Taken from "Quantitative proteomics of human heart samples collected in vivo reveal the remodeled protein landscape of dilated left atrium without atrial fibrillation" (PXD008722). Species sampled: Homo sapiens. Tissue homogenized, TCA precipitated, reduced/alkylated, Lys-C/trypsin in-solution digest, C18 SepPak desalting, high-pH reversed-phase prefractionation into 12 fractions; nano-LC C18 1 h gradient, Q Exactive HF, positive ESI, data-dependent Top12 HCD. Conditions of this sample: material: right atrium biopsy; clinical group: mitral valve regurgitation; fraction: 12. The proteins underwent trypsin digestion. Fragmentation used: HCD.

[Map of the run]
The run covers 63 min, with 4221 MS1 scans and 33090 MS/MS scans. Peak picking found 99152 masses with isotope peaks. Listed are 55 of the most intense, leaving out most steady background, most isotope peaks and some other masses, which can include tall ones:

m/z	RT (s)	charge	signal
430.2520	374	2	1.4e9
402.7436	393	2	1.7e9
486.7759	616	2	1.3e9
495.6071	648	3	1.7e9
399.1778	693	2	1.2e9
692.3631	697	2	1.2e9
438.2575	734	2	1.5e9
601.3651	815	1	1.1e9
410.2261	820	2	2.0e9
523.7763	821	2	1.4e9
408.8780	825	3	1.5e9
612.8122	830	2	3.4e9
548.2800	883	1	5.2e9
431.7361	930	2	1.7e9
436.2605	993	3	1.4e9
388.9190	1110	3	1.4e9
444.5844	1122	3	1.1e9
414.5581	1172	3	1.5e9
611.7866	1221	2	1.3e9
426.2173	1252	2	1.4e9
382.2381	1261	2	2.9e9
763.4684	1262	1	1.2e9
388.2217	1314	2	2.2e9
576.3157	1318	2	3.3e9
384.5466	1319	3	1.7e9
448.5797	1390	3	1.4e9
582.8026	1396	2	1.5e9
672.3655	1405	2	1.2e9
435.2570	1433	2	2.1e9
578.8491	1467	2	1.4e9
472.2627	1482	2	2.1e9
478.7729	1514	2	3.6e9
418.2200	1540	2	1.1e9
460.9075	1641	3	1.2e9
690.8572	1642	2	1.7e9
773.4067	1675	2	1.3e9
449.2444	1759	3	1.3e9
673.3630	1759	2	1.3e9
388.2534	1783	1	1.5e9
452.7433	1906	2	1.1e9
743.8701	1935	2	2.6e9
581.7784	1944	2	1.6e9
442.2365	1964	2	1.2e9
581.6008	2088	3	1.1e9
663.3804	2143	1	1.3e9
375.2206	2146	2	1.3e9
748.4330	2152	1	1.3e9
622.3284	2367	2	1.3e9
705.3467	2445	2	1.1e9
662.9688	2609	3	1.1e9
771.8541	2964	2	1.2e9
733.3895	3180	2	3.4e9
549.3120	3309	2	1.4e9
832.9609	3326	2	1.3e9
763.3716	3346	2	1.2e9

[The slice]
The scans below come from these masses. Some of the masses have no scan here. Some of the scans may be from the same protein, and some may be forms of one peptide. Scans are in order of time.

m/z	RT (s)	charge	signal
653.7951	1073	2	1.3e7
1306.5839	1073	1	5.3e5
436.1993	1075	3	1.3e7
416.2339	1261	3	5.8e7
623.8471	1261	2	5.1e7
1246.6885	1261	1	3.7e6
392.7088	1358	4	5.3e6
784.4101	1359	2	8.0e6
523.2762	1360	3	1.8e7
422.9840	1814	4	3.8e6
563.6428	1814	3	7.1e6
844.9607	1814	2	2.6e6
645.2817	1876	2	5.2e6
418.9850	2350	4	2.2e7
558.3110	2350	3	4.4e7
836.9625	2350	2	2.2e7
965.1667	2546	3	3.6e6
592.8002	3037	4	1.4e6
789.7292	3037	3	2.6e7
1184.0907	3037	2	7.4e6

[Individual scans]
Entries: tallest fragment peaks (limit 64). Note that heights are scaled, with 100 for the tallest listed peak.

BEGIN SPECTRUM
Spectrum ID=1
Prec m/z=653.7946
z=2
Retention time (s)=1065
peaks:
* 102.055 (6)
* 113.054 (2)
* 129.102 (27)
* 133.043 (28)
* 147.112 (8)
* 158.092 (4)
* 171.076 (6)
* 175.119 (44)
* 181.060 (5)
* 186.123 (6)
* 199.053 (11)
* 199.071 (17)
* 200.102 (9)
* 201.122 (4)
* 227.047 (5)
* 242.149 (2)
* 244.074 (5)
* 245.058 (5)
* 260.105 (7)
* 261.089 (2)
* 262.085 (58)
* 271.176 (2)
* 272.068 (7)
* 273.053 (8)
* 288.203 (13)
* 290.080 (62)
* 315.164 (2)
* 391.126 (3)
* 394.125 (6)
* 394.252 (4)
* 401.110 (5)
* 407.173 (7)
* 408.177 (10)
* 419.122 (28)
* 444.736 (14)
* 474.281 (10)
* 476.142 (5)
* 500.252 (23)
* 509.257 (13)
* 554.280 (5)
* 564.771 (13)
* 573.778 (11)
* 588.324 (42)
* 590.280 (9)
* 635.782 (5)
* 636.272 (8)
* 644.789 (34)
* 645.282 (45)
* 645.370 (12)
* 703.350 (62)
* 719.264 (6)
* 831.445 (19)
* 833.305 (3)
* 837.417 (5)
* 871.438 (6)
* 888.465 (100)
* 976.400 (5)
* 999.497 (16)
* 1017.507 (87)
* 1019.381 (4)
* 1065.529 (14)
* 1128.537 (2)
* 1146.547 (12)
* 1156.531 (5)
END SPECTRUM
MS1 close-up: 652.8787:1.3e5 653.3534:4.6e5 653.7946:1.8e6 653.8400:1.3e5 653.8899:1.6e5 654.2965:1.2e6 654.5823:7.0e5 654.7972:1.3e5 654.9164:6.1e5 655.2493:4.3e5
Interpreted peaks:
175.119  y_1
288.203  y_2
474.281  y_3
588.324  y_4
703.350  y_5
831.445  y_6
888.465  y_7
444.736  y_7^2
1017.507  y_8
509.257  y_8^2
1146.547  y_9
573.778  y_9^2
290.080  b_2
419.122  b_3
476.142  b_4
719.264  b_6
833.305  b_7
1019.381  b_8
158.092  y_1-NH3
271.176  y_2-NH3
871.438  y_7-NH3
999.497  y_8-H2O
500.252  y_8-H2O^2
1128.537  y_9-H2O
564.771  y_9-H2O^2
272.068  b_2-H2O
401.110  b_3-H2O
133.043  a_1
262.085  a_2
391.126  a_3
644.789  parent-H2O^2
645.282  parent-NH3^2
186.123  int(GK)
315.164  int(EGK)
102.055  Imm-E
Assignment: C(+57.02)EEGKDNWIR
Probability correct: 0.99
From: Titin (TTN, Q8WZ42)

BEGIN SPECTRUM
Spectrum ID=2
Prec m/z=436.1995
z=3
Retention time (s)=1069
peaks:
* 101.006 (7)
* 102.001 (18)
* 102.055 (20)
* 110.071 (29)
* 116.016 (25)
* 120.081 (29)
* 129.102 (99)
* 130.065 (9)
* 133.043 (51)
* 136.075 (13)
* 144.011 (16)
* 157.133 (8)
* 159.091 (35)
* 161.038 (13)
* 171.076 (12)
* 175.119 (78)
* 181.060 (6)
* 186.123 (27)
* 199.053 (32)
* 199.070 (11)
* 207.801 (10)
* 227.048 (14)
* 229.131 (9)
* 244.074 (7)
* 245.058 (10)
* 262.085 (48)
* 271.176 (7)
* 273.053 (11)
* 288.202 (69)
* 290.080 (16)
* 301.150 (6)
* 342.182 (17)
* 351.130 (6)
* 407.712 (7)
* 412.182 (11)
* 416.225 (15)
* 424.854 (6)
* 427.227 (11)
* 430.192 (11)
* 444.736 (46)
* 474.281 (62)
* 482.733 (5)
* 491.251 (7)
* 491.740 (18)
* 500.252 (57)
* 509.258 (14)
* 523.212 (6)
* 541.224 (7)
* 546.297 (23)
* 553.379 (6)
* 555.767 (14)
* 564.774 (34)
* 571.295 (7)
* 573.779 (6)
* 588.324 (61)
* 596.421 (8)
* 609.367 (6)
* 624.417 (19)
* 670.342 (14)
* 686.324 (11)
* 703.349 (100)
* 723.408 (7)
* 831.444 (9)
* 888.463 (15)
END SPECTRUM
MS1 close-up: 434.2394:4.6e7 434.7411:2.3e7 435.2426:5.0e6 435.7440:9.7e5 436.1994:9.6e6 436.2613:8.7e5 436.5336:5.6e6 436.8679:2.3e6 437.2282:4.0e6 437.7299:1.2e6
The same neutral mass as scan 1, at another charge and at about the same time. Recurring here: that scan's y_3, y_4, y_5, y_6, y_7, y_7^2, y_8^2 and y_9^2.
Interpreted peaks:
175.119  y_1
288.202  y_2
474.281  y_3
588.324  y_4
703.349  y_5
831.444  y_6
416.225  y_6^2
888.463  y_7
444.736  y_7^2
509.258  y_8^2
573.779  y_9^2
290.080  b_2
271.176  y_2-NH3
229.131  y_3-NH3^2
571.295  y_4-NH3
686.324  y_5-NH3
407.712  y_6-NH3^2
500.252  y_8-H2O^2
564.774  y_9-H2O^2
351.130  b_6-H2O^2
133.043  a_1
262.085  a_2
430.192  parent-H2O^3
186.123  int(GK)
301.150  int(GKD)
102.055  Imm-E
159.091  Imm-W
Assignment: C(+57.02)EEGKDNWIR
Probability correct: 0.99
From: Titin (TTN, Q8WZ42)

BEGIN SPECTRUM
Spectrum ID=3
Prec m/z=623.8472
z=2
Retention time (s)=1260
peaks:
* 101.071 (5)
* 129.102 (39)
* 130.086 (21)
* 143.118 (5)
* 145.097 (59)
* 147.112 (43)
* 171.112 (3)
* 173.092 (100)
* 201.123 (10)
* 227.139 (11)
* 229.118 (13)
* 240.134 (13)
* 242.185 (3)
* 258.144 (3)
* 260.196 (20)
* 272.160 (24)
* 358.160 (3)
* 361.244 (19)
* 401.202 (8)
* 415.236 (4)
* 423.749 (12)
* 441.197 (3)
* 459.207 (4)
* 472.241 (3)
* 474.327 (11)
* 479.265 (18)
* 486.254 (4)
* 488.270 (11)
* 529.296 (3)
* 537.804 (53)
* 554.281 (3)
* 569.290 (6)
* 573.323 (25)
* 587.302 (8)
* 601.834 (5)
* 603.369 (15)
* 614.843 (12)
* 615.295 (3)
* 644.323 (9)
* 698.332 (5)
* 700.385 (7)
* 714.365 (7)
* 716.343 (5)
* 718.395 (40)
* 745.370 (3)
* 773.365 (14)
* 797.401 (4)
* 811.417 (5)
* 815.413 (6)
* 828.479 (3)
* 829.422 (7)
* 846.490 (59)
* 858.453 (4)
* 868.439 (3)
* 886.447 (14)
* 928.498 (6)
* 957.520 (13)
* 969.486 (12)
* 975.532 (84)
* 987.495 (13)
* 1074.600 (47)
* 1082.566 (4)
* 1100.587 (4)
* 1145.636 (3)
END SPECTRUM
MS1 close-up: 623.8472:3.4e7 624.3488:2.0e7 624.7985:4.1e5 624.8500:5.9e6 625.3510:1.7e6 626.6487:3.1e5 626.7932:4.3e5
Interpreted peaks:
147.112  y_1
260.196  y_2
361.244  y_3
474.327  y_4
603.369  y_5
718.395  y_6
846.490  y_7
423.749  y_7^2
975.532  y_8
488.270  y_8^2
1074.600  y_9
537.804  y_9^2
1145.636  y_10
573.323  y_10^2
173.092  b_2
272.160  b_3
401.202  b_4
529.296  b_5
644.323  b_6
773.365  b_7
886.447  b_8
987.495  b_9
1100.587  b_10
129.102  y_1-H2O
130.086  y_1-NH3
242.185  y_2-H2O
700.385  y_6-H2O
828.479  y_7-H2O
415.236  y_7-NH3^2
957.520  y_8-H2O
479.265  y_8-H2O^2
868.439  b_8-H2O
969.486  b_9-H2O
1082.566  b_10-H2O
145.097  a_2
745.370  a_7
858.453  a_8
614.843  parent-H2O^2
143.118  int(AV-CO)
171.112  int(AV)
201.123  int(VE-CO)
229.118  int(VE)
240.134  int(EK-H2O)
258.144  int(EK)
358.160  int(DEI)
459.207  int(DEIT)
472.241  int(VEKD)
486.254  int(KDEI)
Assignment: TAVEKDEITLK
Probability correct: 0.99
From: Titin (TTN, Q8WZ42)

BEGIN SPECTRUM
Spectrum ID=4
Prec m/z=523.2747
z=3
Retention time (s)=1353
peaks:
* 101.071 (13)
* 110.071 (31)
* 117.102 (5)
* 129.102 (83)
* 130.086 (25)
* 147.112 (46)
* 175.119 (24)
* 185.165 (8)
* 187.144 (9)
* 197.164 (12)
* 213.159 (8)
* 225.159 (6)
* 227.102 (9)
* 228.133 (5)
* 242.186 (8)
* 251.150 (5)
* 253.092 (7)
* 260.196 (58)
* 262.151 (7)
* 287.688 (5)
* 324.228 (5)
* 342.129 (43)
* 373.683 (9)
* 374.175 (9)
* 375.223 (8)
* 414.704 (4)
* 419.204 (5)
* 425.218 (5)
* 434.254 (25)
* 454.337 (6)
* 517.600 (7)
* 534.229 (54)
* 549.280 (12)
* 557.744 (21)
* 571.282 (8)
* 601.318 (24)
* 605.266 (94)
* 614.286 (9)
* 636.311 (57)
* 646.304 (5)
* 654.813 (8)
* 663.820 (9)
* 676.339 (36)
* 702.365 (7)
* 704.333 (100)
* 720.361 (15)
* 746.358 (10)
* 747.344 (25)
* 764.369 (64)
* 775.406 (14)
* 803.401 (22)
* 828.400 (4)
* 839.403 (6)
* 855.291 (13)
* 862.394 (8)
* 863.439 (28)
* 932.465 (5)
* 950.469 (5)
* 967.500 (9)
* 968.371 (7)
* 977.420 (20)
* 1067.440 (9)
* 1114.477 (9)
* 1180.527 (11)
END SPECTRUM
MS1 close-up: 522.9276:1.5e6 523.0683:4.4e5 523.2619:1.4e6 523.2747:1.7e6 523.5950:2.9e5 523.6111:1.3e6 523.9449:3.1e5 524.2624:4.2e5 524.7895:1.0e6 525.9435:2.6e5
Interpreted peaks:
147.112  y_1
260.196  y_2
375.223  y_3
601.318  y_5
702.365  y_6
862.394  y_7
977.420  y_8
1114.477  y_9
557.744  y_9^2
614.286  y_10^2
663.820  y_11^2
720.361  y_12^2
242.186  b_2
454.337  b_4
967.500  b_8
654.813  b_11^2
129.102  y_1-H2O
130.086  y_1-NH3
225.159  b_2-NH3
324.228  b_3-NH3
287.688  b_5-NH3^2
425.218  b_7-NH3^2
950.469  b_8-NH3
646.304  b_11-NH3^2
517.600  parent-NH3^3
342.129  int(PED)
110.071  Imm-H
Assignment: KLVIHDC(+57.02)TPEDIK
Probability correct: 0.99
From: Titin (TTN, Q8WZ42)

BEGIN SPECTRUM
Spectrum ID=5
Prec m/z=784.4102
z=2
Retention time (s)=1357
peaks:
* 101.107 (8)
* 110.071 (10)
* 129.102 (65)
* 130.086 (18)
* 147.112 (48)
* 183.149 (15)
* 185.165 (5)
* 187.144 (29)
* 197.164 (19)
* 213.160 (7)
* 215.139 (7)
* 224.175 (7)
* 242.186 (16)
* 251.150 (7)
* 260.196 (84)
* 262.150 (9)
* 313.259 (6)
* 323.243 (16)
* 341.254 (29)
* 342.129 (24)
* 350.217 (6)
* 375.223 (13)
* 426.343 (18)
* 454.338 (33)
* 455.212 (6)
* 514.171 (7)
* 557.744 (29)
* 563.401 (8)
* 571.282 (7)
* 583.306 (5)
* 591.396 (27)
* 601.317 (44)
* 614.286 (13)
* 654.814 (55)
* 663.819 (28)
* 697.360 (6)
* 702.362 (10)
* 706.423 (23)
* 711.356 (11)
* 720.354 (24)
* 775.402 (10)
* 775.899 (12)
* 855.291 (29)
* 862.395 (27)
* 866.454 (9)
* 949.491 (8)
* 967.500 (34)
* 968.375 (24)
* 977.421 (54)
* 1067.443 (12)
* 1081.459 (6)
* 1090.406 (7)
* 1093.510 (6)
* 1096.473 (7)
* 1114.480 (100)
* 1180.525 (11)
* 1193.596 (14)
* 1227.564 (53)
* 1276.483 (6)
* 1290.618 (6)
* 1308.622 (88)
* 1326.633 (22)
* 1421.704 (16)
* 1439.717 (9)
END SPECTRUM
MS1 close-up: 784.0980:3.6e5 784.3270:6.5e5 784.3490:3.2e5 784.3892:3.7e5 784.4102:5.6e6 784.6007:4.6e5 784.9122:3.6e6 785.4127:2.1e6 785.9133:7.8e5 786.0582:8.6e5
Same neutral mass as scan 4, in a different charge state and at about the same time. Recurring here: scan 4's y_5, y_6, y_7, y_8, y_9, y_9^2, y_10^2 and y_11^2.
Interpreted peaks:
147.112  y_1
260.196  y_2
375.223  y_3
601.317  y_5
702.362  y_6
862.395  y_7
977.421  y_8
1114.480  y_9
557.744  y_9^2
1227.564  y_10
614.286  y_10^2
1326.633  y_11
663.819  y_11^2
1439.717  y_12
242.186  b_2
341.254  b_3
454.338  b_4
591.396  b_5
706.423  b_6
866.454  b_7
967.500  b_8
1193.596  b_10
1308.622  b_11
654.814  b_11^2
1421.704  b_12
711.356  b_12^2
129.102  y_1-H2O
130.086  y_1-NH3
583.306  y_5-H2O
1096.473  y_9-H2O
224.175  b_2-H2O
323.243  b_3-H2O
949.491  b_8-H2O
1290.618  b_11-H2O
101.107  a_1
313.259  a_3
426.343  a_4
563.401  a_5
775.402  parent-H2O^2
775.899  parent-NH3^2
185.165  int(LV-CO)
213.160  int(LV)
251.150  int(IH)
342.129  int(PED)
350.217  int(VIH)
455.212  int(PEDI)
514.171  int(HDC(+57.02)T)
110.071  Imm-H
Assignment: KLVIHDC(+57.02)TPEDIK
Probability correct: 0.99
From: Titin (TTN, Q8WZ42)

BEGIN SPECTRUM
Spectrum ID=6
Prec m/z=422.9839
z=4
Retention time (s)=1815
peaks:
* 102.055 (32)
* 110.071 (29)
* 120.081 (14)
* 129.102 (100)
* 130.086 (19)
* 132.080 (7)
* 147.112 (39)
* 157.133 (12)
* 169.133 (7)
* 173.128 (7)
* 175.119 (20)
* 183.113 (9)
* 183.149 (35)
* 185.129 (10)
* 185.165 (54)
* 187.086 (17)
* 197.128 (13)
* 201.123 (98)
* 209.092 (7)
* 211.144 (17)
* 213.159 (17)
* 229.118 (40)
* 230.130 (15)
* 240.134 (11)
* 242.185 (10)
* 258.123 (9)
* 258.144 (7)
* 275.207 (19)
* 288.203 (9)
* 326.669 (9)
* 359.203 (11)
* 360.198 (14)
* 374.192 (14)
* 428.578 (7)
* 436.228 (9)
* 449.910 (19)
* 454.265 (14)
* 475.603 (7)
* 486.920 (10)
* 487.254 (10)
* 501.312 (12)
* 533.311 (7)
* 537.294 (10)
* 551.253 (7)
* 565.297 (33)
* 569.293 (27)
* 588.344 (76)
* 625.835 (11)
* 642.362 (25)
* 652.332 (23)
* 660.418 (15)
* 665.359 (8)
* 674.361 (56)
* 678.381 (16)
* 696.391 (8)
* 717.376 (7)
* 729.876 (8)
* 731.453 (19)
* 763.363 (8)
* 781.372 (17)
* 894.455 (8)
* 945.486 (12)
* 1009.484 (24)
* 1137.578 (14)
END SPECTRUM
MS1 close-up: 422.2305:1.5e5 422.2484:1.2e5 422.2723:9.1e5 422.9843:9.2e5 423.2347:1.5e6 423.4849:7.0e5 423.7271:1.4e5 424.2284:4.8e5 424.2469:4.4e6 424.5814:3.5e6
Interpreted peaks:
147.112  y_1
275.207  y_2
652.332  y_5
326.669  y_5^2
781.372  y_6
894.455  y_7
1009.484  y_8
1137.578  y_9
569.293  y_9^2
625.835  y_10^2
674.361  y_11^2
449.910  y_11^3
213.159  b_2
129.102  y_1-H2O
130.086  y_1-NH3
717.376  y_6-CH4SO
763.363  y_6-H2O
945.486  y_8-CH4SO
537.294  y_9-CH4SO^2
642.362  y_11-CH4SO^2
665.359  y_11-H2O^2
729.876  y_12-H2O^2
185.165  a_2
454.265  int(PLKD)
696.391  int(PLKDIE)
102.055  Imm-E
Assignment: IVEPLKDIETM(+15.99)EKK
Probability correct: 0.99
From: Titin (TTN, Q8WZ42)

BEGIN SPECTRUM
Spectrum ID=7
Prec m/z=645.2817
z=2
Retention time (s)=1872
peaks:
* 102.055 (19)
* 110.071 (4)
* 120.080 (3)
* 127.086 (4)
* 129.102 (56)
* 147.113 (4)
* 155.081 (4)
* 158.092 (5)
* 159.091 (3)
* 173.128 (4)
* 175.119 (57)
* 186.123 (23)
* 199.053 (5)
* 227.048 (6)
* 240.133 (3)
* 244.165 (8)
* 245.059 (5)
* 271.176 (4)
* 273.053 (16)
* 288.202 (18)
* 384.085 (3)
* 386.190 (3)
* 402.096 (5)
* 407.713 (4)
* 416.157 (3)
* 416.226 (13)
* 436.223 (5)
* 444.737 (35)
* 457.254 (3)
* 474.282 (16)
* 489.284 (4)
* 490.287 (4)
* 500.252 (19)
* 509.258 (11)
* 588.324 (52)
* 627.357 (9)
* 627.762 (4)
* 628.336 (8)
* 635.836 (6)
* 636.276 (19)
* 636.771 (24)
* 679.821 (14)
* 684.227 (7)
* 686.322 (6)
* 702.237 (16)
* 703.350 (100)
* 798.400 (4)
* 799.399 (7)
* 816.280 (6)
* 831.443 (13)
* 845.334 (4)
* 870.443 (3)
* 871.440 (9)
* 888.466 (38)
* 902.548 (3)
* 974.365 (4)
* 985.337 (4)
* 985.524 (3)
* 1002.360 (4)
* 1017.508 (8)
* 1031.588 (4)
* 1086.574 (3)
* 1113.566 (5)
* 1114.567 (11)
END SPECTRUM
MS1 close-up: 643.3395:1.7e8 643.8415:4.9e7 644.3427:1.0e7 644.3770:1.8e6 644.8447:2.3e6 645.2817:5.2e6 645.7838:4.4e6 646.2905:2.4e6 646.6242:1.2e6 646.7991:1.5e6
Compared with scan 1, this peptide measures about 17.03 Da lighter. Recurring here: scan 1's y_3, y_4, y_5, y_6, y_7, y_7^2, y_8 and y_8^2. Moved by the same mass: scan 1's b_2 to 273.053, b_3 to 402.096, b_6 to 702.237, b_7 to 816.280, b_8 to 1002.360.
Interpreted peaks:
175.119  y_1
288.202  y_2
474.282  y_3
588.324  y_4
703.350  y_5
831.443  y_6
416.226  y_6^2
888.466  y_7
444.737  y_7^2
1017.508  y_8
509.258  y_8^2
273.053  b_2
402.096  b_3
702.237  b_6
816.280  b_7
1002.360  b_8
158.092  y_1-NH3
271.176  y_2-NH3
457.254  y_3-NH3
686.322  y_5-NH3
407.713  y_6-NH3^2
871.440  y_7-NH3
436.223  y_7-NH3^2
500.252  y_8-H2O^2
384.085  b_3-H2O
684.227  b_6-H2O
985.337  b_8-NH3
245.059  a_2
974.365  a_8
636.276  parent-H2O^2
636.771  parent-NH3^2
186.123  int(GK)
416.157  int(DNW)
102.055  Imm-E
159.091  Imm-W
Assignment: C(+39.99)EEGKDNWIR
Probability correct: 0.75
From: Titin (TTN, Q8WZ42), if the peptide is right

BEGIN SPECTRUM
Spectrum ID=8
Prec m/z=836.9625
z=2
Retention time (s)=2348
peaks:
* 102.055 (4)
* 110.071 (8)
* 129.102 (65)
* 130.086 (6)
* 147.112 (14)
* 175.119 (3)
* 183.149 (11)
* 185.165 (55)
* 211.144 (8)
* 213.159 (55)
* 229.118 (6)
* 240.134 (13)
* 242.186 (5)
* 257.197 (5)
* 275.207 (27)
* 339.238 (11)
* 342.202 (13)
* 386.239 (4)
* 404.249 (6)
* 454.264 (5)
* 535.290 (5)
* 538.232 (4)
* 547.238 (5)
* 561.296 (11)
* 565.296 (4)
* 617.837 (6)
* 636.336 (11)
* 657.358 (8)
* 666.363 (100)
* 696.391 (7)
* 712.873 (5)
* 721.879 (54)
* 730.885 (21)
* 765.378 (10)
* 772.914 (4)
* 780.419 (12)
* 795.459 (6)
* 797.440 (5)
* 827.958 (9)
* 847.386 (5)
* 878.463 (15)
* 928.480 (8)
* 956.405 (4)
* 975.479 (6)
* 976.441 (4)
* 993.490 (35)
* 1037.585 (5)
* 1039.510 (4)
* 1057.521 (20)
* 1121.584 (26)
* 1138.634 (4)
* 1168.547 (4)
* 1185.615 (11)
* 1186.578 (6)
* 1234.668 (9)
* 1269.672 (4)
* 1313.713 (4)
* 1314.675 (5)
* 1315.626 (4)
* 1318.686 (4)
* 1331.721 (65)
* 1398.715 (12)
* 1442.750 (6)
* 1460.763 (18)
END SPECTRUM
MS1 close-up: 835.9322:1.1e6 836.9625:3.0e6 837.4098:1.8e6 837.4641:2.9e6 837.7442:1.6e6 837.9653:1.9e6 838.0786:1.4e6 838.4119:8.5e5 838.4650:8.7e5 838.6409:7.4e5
Compared with scan 6, the neutral mass is about 16.00 Da lighter. Recurring here: scan 6's b_2, y_1 and y_2. Moved by the same mass: scan 6's y_5 to 636.336, y_6 to 765.378, y_7 to 878.463, y_8 to 993.490, y_9 to 1121.584.
Interpreted peaks:
147.112  y_1
275.207  y_2
404.249  y_3
535.290  y_4
636.336  y_5
765.378  y_6
878.463  y_7
993.490  y_8
1121.584  y_9
561.296  y_9^2
1234.668  y_10
617.837  y_10^2
1331.721  y_11
666.363  y_11^2
1460.763  y_12
730.885  y_12^2
780.419  y_13^2
213.159  b_2
342.202  b_3
795.459  b_7
1037.585  b_9
1138.634  b_10
1269.672  b_11
1398.715  b_12
129.102  y_1-H2O
130.086  y_1-NH3
257.197  y_2-H2O
386.239  y_3-H2O
975.479  y_8-H2O
1313.713  y_11-H2O
657.358  y_11-H2O^2
1442.750  y_12-H2O
721.879  y_12-H2O^2
185.165  a_2
827.958  parent-H2O^2
183.149  int(PL-CO)
211.144  int(PL)
229.118  int(VE)
242.186  int(LK)
339.238  int(PLK)
454.264  int(PLKD)
696.391  int(PLKDIE)
102.055  Imm-E
Assignment: IVEPLKDIETMEKK
Probability correct: 0.99
From: Titin (TTN, Q8WZ42)

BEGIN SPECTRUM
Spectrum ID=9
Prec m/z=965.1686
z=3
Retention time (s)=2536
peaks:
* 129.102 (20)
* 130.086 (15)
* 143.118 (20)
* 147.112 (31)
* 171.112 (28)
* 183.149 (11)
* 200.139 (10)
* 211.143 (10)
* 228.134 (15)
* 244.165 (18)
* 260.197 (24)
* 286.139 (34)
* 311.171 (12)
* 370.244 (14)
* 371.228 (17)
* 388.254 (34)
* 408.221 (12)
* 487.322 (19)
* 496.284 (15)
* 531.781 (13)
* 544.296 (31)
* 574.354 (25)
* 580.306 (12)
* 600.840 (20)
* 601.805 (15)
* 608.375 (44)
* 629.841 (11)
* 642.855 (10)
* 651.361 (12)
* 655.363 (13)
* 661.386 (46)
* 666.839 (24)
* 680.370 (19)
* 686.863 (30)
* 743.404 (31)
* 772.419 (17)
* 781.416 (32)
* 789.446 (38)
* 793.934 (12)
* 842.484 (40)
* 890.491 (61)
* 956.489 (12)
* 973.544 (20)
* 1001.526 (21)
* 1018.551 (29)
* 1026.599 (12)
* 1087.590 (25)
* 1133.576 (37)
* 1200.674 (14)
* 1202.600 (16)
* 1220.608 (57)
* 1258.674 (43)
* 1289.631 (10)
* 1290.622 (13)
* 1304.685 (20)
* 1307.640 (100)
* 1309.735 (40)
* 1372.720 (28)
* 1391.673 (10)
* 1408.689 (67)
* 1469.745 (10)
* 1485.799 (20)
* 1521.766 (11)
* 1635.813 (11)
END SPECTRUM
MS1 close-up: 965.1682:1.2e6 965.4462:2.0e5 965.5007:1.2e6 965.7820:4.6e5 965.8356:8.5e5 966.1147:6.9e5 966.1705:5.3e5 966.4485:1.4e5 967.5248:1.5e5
Interpreted peaks:
147.112  y_1
260.197  y_2
388.254  y_3
487.322  y_4
244.165  y_4^2
574.354  y_5
661.386  y_6
789.446  y_7
890.491  y_8
1018.551  y_9
1133.576  y_10
1220.608  y_11
1307.640  y_12
1408.689  y_13
1521.766  y_14
1635.813  y_15
1304.685  y_24^2
171.112  b_2
286.139  b_3
781.416  b_7
531.781  b_10^2
580.306  b_11^2
1258.674  b_12
629.841  b_12^2
1372.720  b_13
686.863  b_13^2
1485.799  b_14
743.404  b_14^2
793.934  b_15^2
129.102  y_1-H2O
130.086  y_1-NH3
370.244  y_3-H2O
371.228  y_3-NH3
772.419  y_7-NH3
1001.526  y_9-NH3
1202.600  y_11-H2O
601.805  y_11-H2O^2
1289.631  y_12-H2O
1290.622  y_12-NH3
1391.673  y_13-NH3
956.489  y_18-NH3^2
143.118  a_2
183.149  int(PI-CO)
200.139  int(NL-CO)
211.143  int(PI)
228.134  int(NL)
311.171  int(PVN)
408.221  int(PPVN)
496.284  int(PIER)
680.370  int(PIERPS)
Assignment: VADPIERPSPPVNLTSSDQTQSSVQLK
Probability correct: 0.99
From: Titin (TTN, Q8WZ42)

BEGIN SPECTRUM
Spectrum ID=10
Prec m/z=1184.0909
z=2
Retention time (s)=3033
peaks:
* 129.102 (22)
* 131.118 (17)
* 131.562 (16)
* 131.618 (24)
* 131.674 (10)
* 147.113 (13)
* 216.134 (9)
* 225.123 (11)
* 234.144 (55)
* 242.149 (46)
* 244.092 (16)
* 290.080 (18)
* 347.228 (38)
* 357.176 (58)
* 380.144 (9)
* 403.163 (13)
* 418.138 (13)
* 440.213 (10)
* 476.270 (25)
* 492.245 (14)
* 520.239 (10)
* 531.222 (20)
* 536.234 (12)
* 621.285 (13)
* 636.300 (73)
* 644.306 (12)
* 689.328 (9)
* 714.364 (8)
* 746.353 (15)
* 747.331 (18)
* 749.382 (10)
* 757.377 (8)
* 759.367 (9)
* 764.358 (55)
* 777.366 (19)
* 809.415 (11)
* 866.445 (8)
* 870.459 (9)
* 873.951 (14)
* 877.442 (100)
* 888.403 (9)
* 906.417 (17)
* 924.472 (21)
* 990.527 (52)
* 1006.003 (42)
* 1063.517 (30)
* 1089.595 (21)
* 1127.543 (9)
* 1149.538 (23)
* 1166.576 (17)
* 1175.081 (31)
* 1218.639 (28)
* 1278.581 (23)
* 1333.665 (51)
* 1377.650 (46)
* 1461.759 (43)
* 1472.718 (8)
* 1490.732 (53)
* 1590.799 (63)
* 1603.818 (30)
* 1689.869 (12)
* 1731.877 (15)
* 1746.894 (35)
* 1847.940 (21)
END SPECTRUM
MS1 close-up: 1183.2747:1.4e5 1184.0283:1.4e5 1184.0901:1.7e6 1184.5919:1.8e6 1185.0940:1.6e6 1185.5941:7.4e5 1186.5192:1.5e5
Interpreted peaks:
147.113  y_1
234.144  y_2
347.228  y_3
476.270  y_4
636.300  y_5
764.358  y_6
877.442  y_7
990.527  y_8
1089.595  y_9
1218.639  y_10
1333.665  y_11
1461.759  y_12
1590.799  y_13
1689.869  y_14
1746.894  y_15
873.951  y_15^2
1847.940  y_16
924.472  y_16^2
1006.003  y_17^2
1063.517  y_18^2
1127.543  y_19^2
242.149  b_2
357.176  b_3
520.239  b_4
621.285  b_5
906.417  b_8
1149.538  b_10
1278.581  b_11
1377.650  b_12
689.328  b_12^2
1490.732  b_13
1603.818  b_14
1731.877  b_15
866.445  b_15^2
129.102  y_1-H2O
216.134  y_2-H2O
746.353  y_6-H2O
747.331  y_6-NH3
225.123  b_2-NH3
759.367  b_7-H2O
888.403  b_8-H2O
1472.718  b_13-H2O
492.245  a_4
1175.081  parent-H2O^2
244.092  int(QD)
290.080  int(C(+57.02)E)
380.144  int(DYT)
403.163  int(C(+57.02)EI)
418.138  int(QC(+57.02)E)
531.222  int(LQC(+57.02)E)
Assignment: LQDYTGVEKDEVILQC(+57.02)EISK
Probability correct: 0.99
From: Titin (TTN, Q8WZ42)

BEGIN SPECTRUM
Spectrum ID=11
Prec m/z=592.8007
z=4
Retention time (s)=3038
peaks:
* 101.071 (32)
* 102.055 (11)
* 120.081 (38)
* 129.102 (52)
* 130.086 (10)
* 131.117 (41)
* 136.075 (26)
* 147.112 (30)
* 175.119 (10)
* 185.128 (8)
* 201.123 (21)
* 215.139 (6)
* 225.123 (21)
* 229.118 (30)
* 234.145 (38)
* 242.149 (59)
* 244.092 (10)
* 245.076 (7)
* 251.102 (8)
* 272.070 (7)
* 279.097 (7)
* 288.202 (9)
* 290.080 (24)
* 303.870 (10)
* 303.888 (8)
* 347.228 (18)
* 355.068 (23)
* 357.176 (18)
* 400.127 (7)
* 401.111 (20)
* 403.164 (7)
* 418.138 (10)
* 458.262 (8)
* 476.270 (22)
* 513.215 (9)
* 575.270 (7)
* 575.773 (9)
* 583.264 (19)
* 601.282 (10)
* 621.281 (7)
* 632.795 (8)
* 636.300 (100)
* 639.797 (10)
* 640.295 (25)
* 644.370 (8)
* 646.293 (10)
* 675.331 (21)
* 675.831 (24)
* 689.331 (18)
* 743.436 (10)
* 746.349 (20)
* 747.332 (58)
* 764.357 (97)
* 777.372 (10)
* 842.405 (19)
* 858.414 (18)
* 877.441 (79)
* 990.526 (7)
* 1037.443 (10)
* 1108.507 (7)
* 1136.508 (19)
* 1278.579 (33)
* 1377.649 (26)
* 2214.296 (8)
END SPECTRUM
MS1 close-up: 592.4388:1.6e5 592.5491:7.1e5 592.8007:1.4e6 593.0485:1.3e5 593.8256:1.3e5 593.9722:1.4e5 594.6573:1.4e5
Interpreted peaks:
147.112  y_1
234.145  y_2
347.228  y_3
476.270  y_4
636.300  y_5
764.357  y_6
877.441  y_7
990.526  y_8
242.149  b_2
357.176  b_3
621.281  b_5
777.372  b_7
575.270  b_10^2
1278.579  b_11
639.797  b_11^2
1377.649  b_12
689.331  b_12^2
129.102  y_1-H2O
130.086  y_1-NH3
458.262  y_4-H2O
746.349  y_6-H2O
747.332  y_6-NH3
225.123  b_2-NH3
201.123  int(IS)
229.118  int(VE)
244.092  int(QD)
245.076  int(DE)
251.102  int(DY-CO)
272.070  int(C(+57.02)E-H2O)
279.097  int(DY)
290.080  int(C(+57.02)E)
400.127  int(QC(+57.02)E-H2O)
403.164  int(C(+57.02)EI)
418.138  int(QC(+57.02)E)
101.071  Imm-Q
102.055  Imm-E
136.075  Imm-Y
575.773  b_10^2 13C
640.295  b_11^2 13C
Assignment: LQDYTGVEKDEVILQC(+57.02)EISK isolated at M+1
Probability correct: 0.99
From: Titin (TTN, Q8WZ42)

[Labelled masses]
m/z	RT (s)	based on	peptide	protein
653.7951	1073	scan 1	C(+57.02)EEGKDNWIR	TTN
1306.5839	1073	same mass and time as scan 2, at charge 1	C(+57.02)EEGKDNWIR	TTN
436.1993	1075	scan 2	C(+57.02)EEGKDNWIR	TTN
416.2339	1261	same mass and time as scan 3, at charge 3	TAVEKDEITLK	TTN
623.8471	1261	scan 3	TAVEKDEITLK	TTN
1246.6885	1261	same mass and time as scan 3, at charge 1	TAVEKDEITLK	TTN
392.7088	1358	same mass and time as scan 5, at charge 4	KLVIHDC(+57.02)TPEDIK	TTN
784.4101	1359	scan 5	KLVIHDC(+57.02)TPEDIK	TTN
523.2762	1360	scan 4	KLVIHDC(+57.02)TPEDIK	TTN
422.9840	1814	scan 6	IVEPLKDIETM(+15.99)EKK	TTN
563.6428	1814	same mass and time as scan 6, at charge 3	IVEPLKDIETM(+15.99)EKK	TTN
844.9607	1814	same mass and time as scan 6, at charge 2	IVEPLKDIETM(+15.99)EKK	TTN
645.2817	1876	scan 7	C(+39.99)EEGKDNWIR (uncertain)	TTN, if the peptide is right
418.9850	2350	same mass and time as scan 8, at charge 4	IVEPLKDIETMEKK	TTN
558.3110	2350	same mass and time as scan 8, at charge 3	IVEPLKDIETMEKK	TTN
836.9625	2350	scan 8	IVEPLKDIETMEKK	TTN
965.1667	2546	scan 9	VADPIERPSPPVNLTSSDQTQSSVQLK	TTN
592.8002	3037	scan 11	LQDYTGVEKDEVILQC(+57.02)EISK isolated at M+1	TTN
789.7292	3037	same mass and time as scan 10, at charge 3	LQDYTGVEKDEVILQC(+57.02)EISK	TTN
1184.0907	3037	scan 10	LQDYTGVEKDEVILQC(+57.02)EISK	TTN

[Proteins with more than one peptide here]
- Scans 1, 2, 3, 4, 5, 6, 8, 9, 10 and 11: 6 peptides of Titin (TTN, Q8WZ42). These scans cover residues 12600-12610, 12951-12970, 13267-13279, 13663-13676, 14212-14238 and 14258-14267 of its 34350 residues. Scan 7 may belong here too.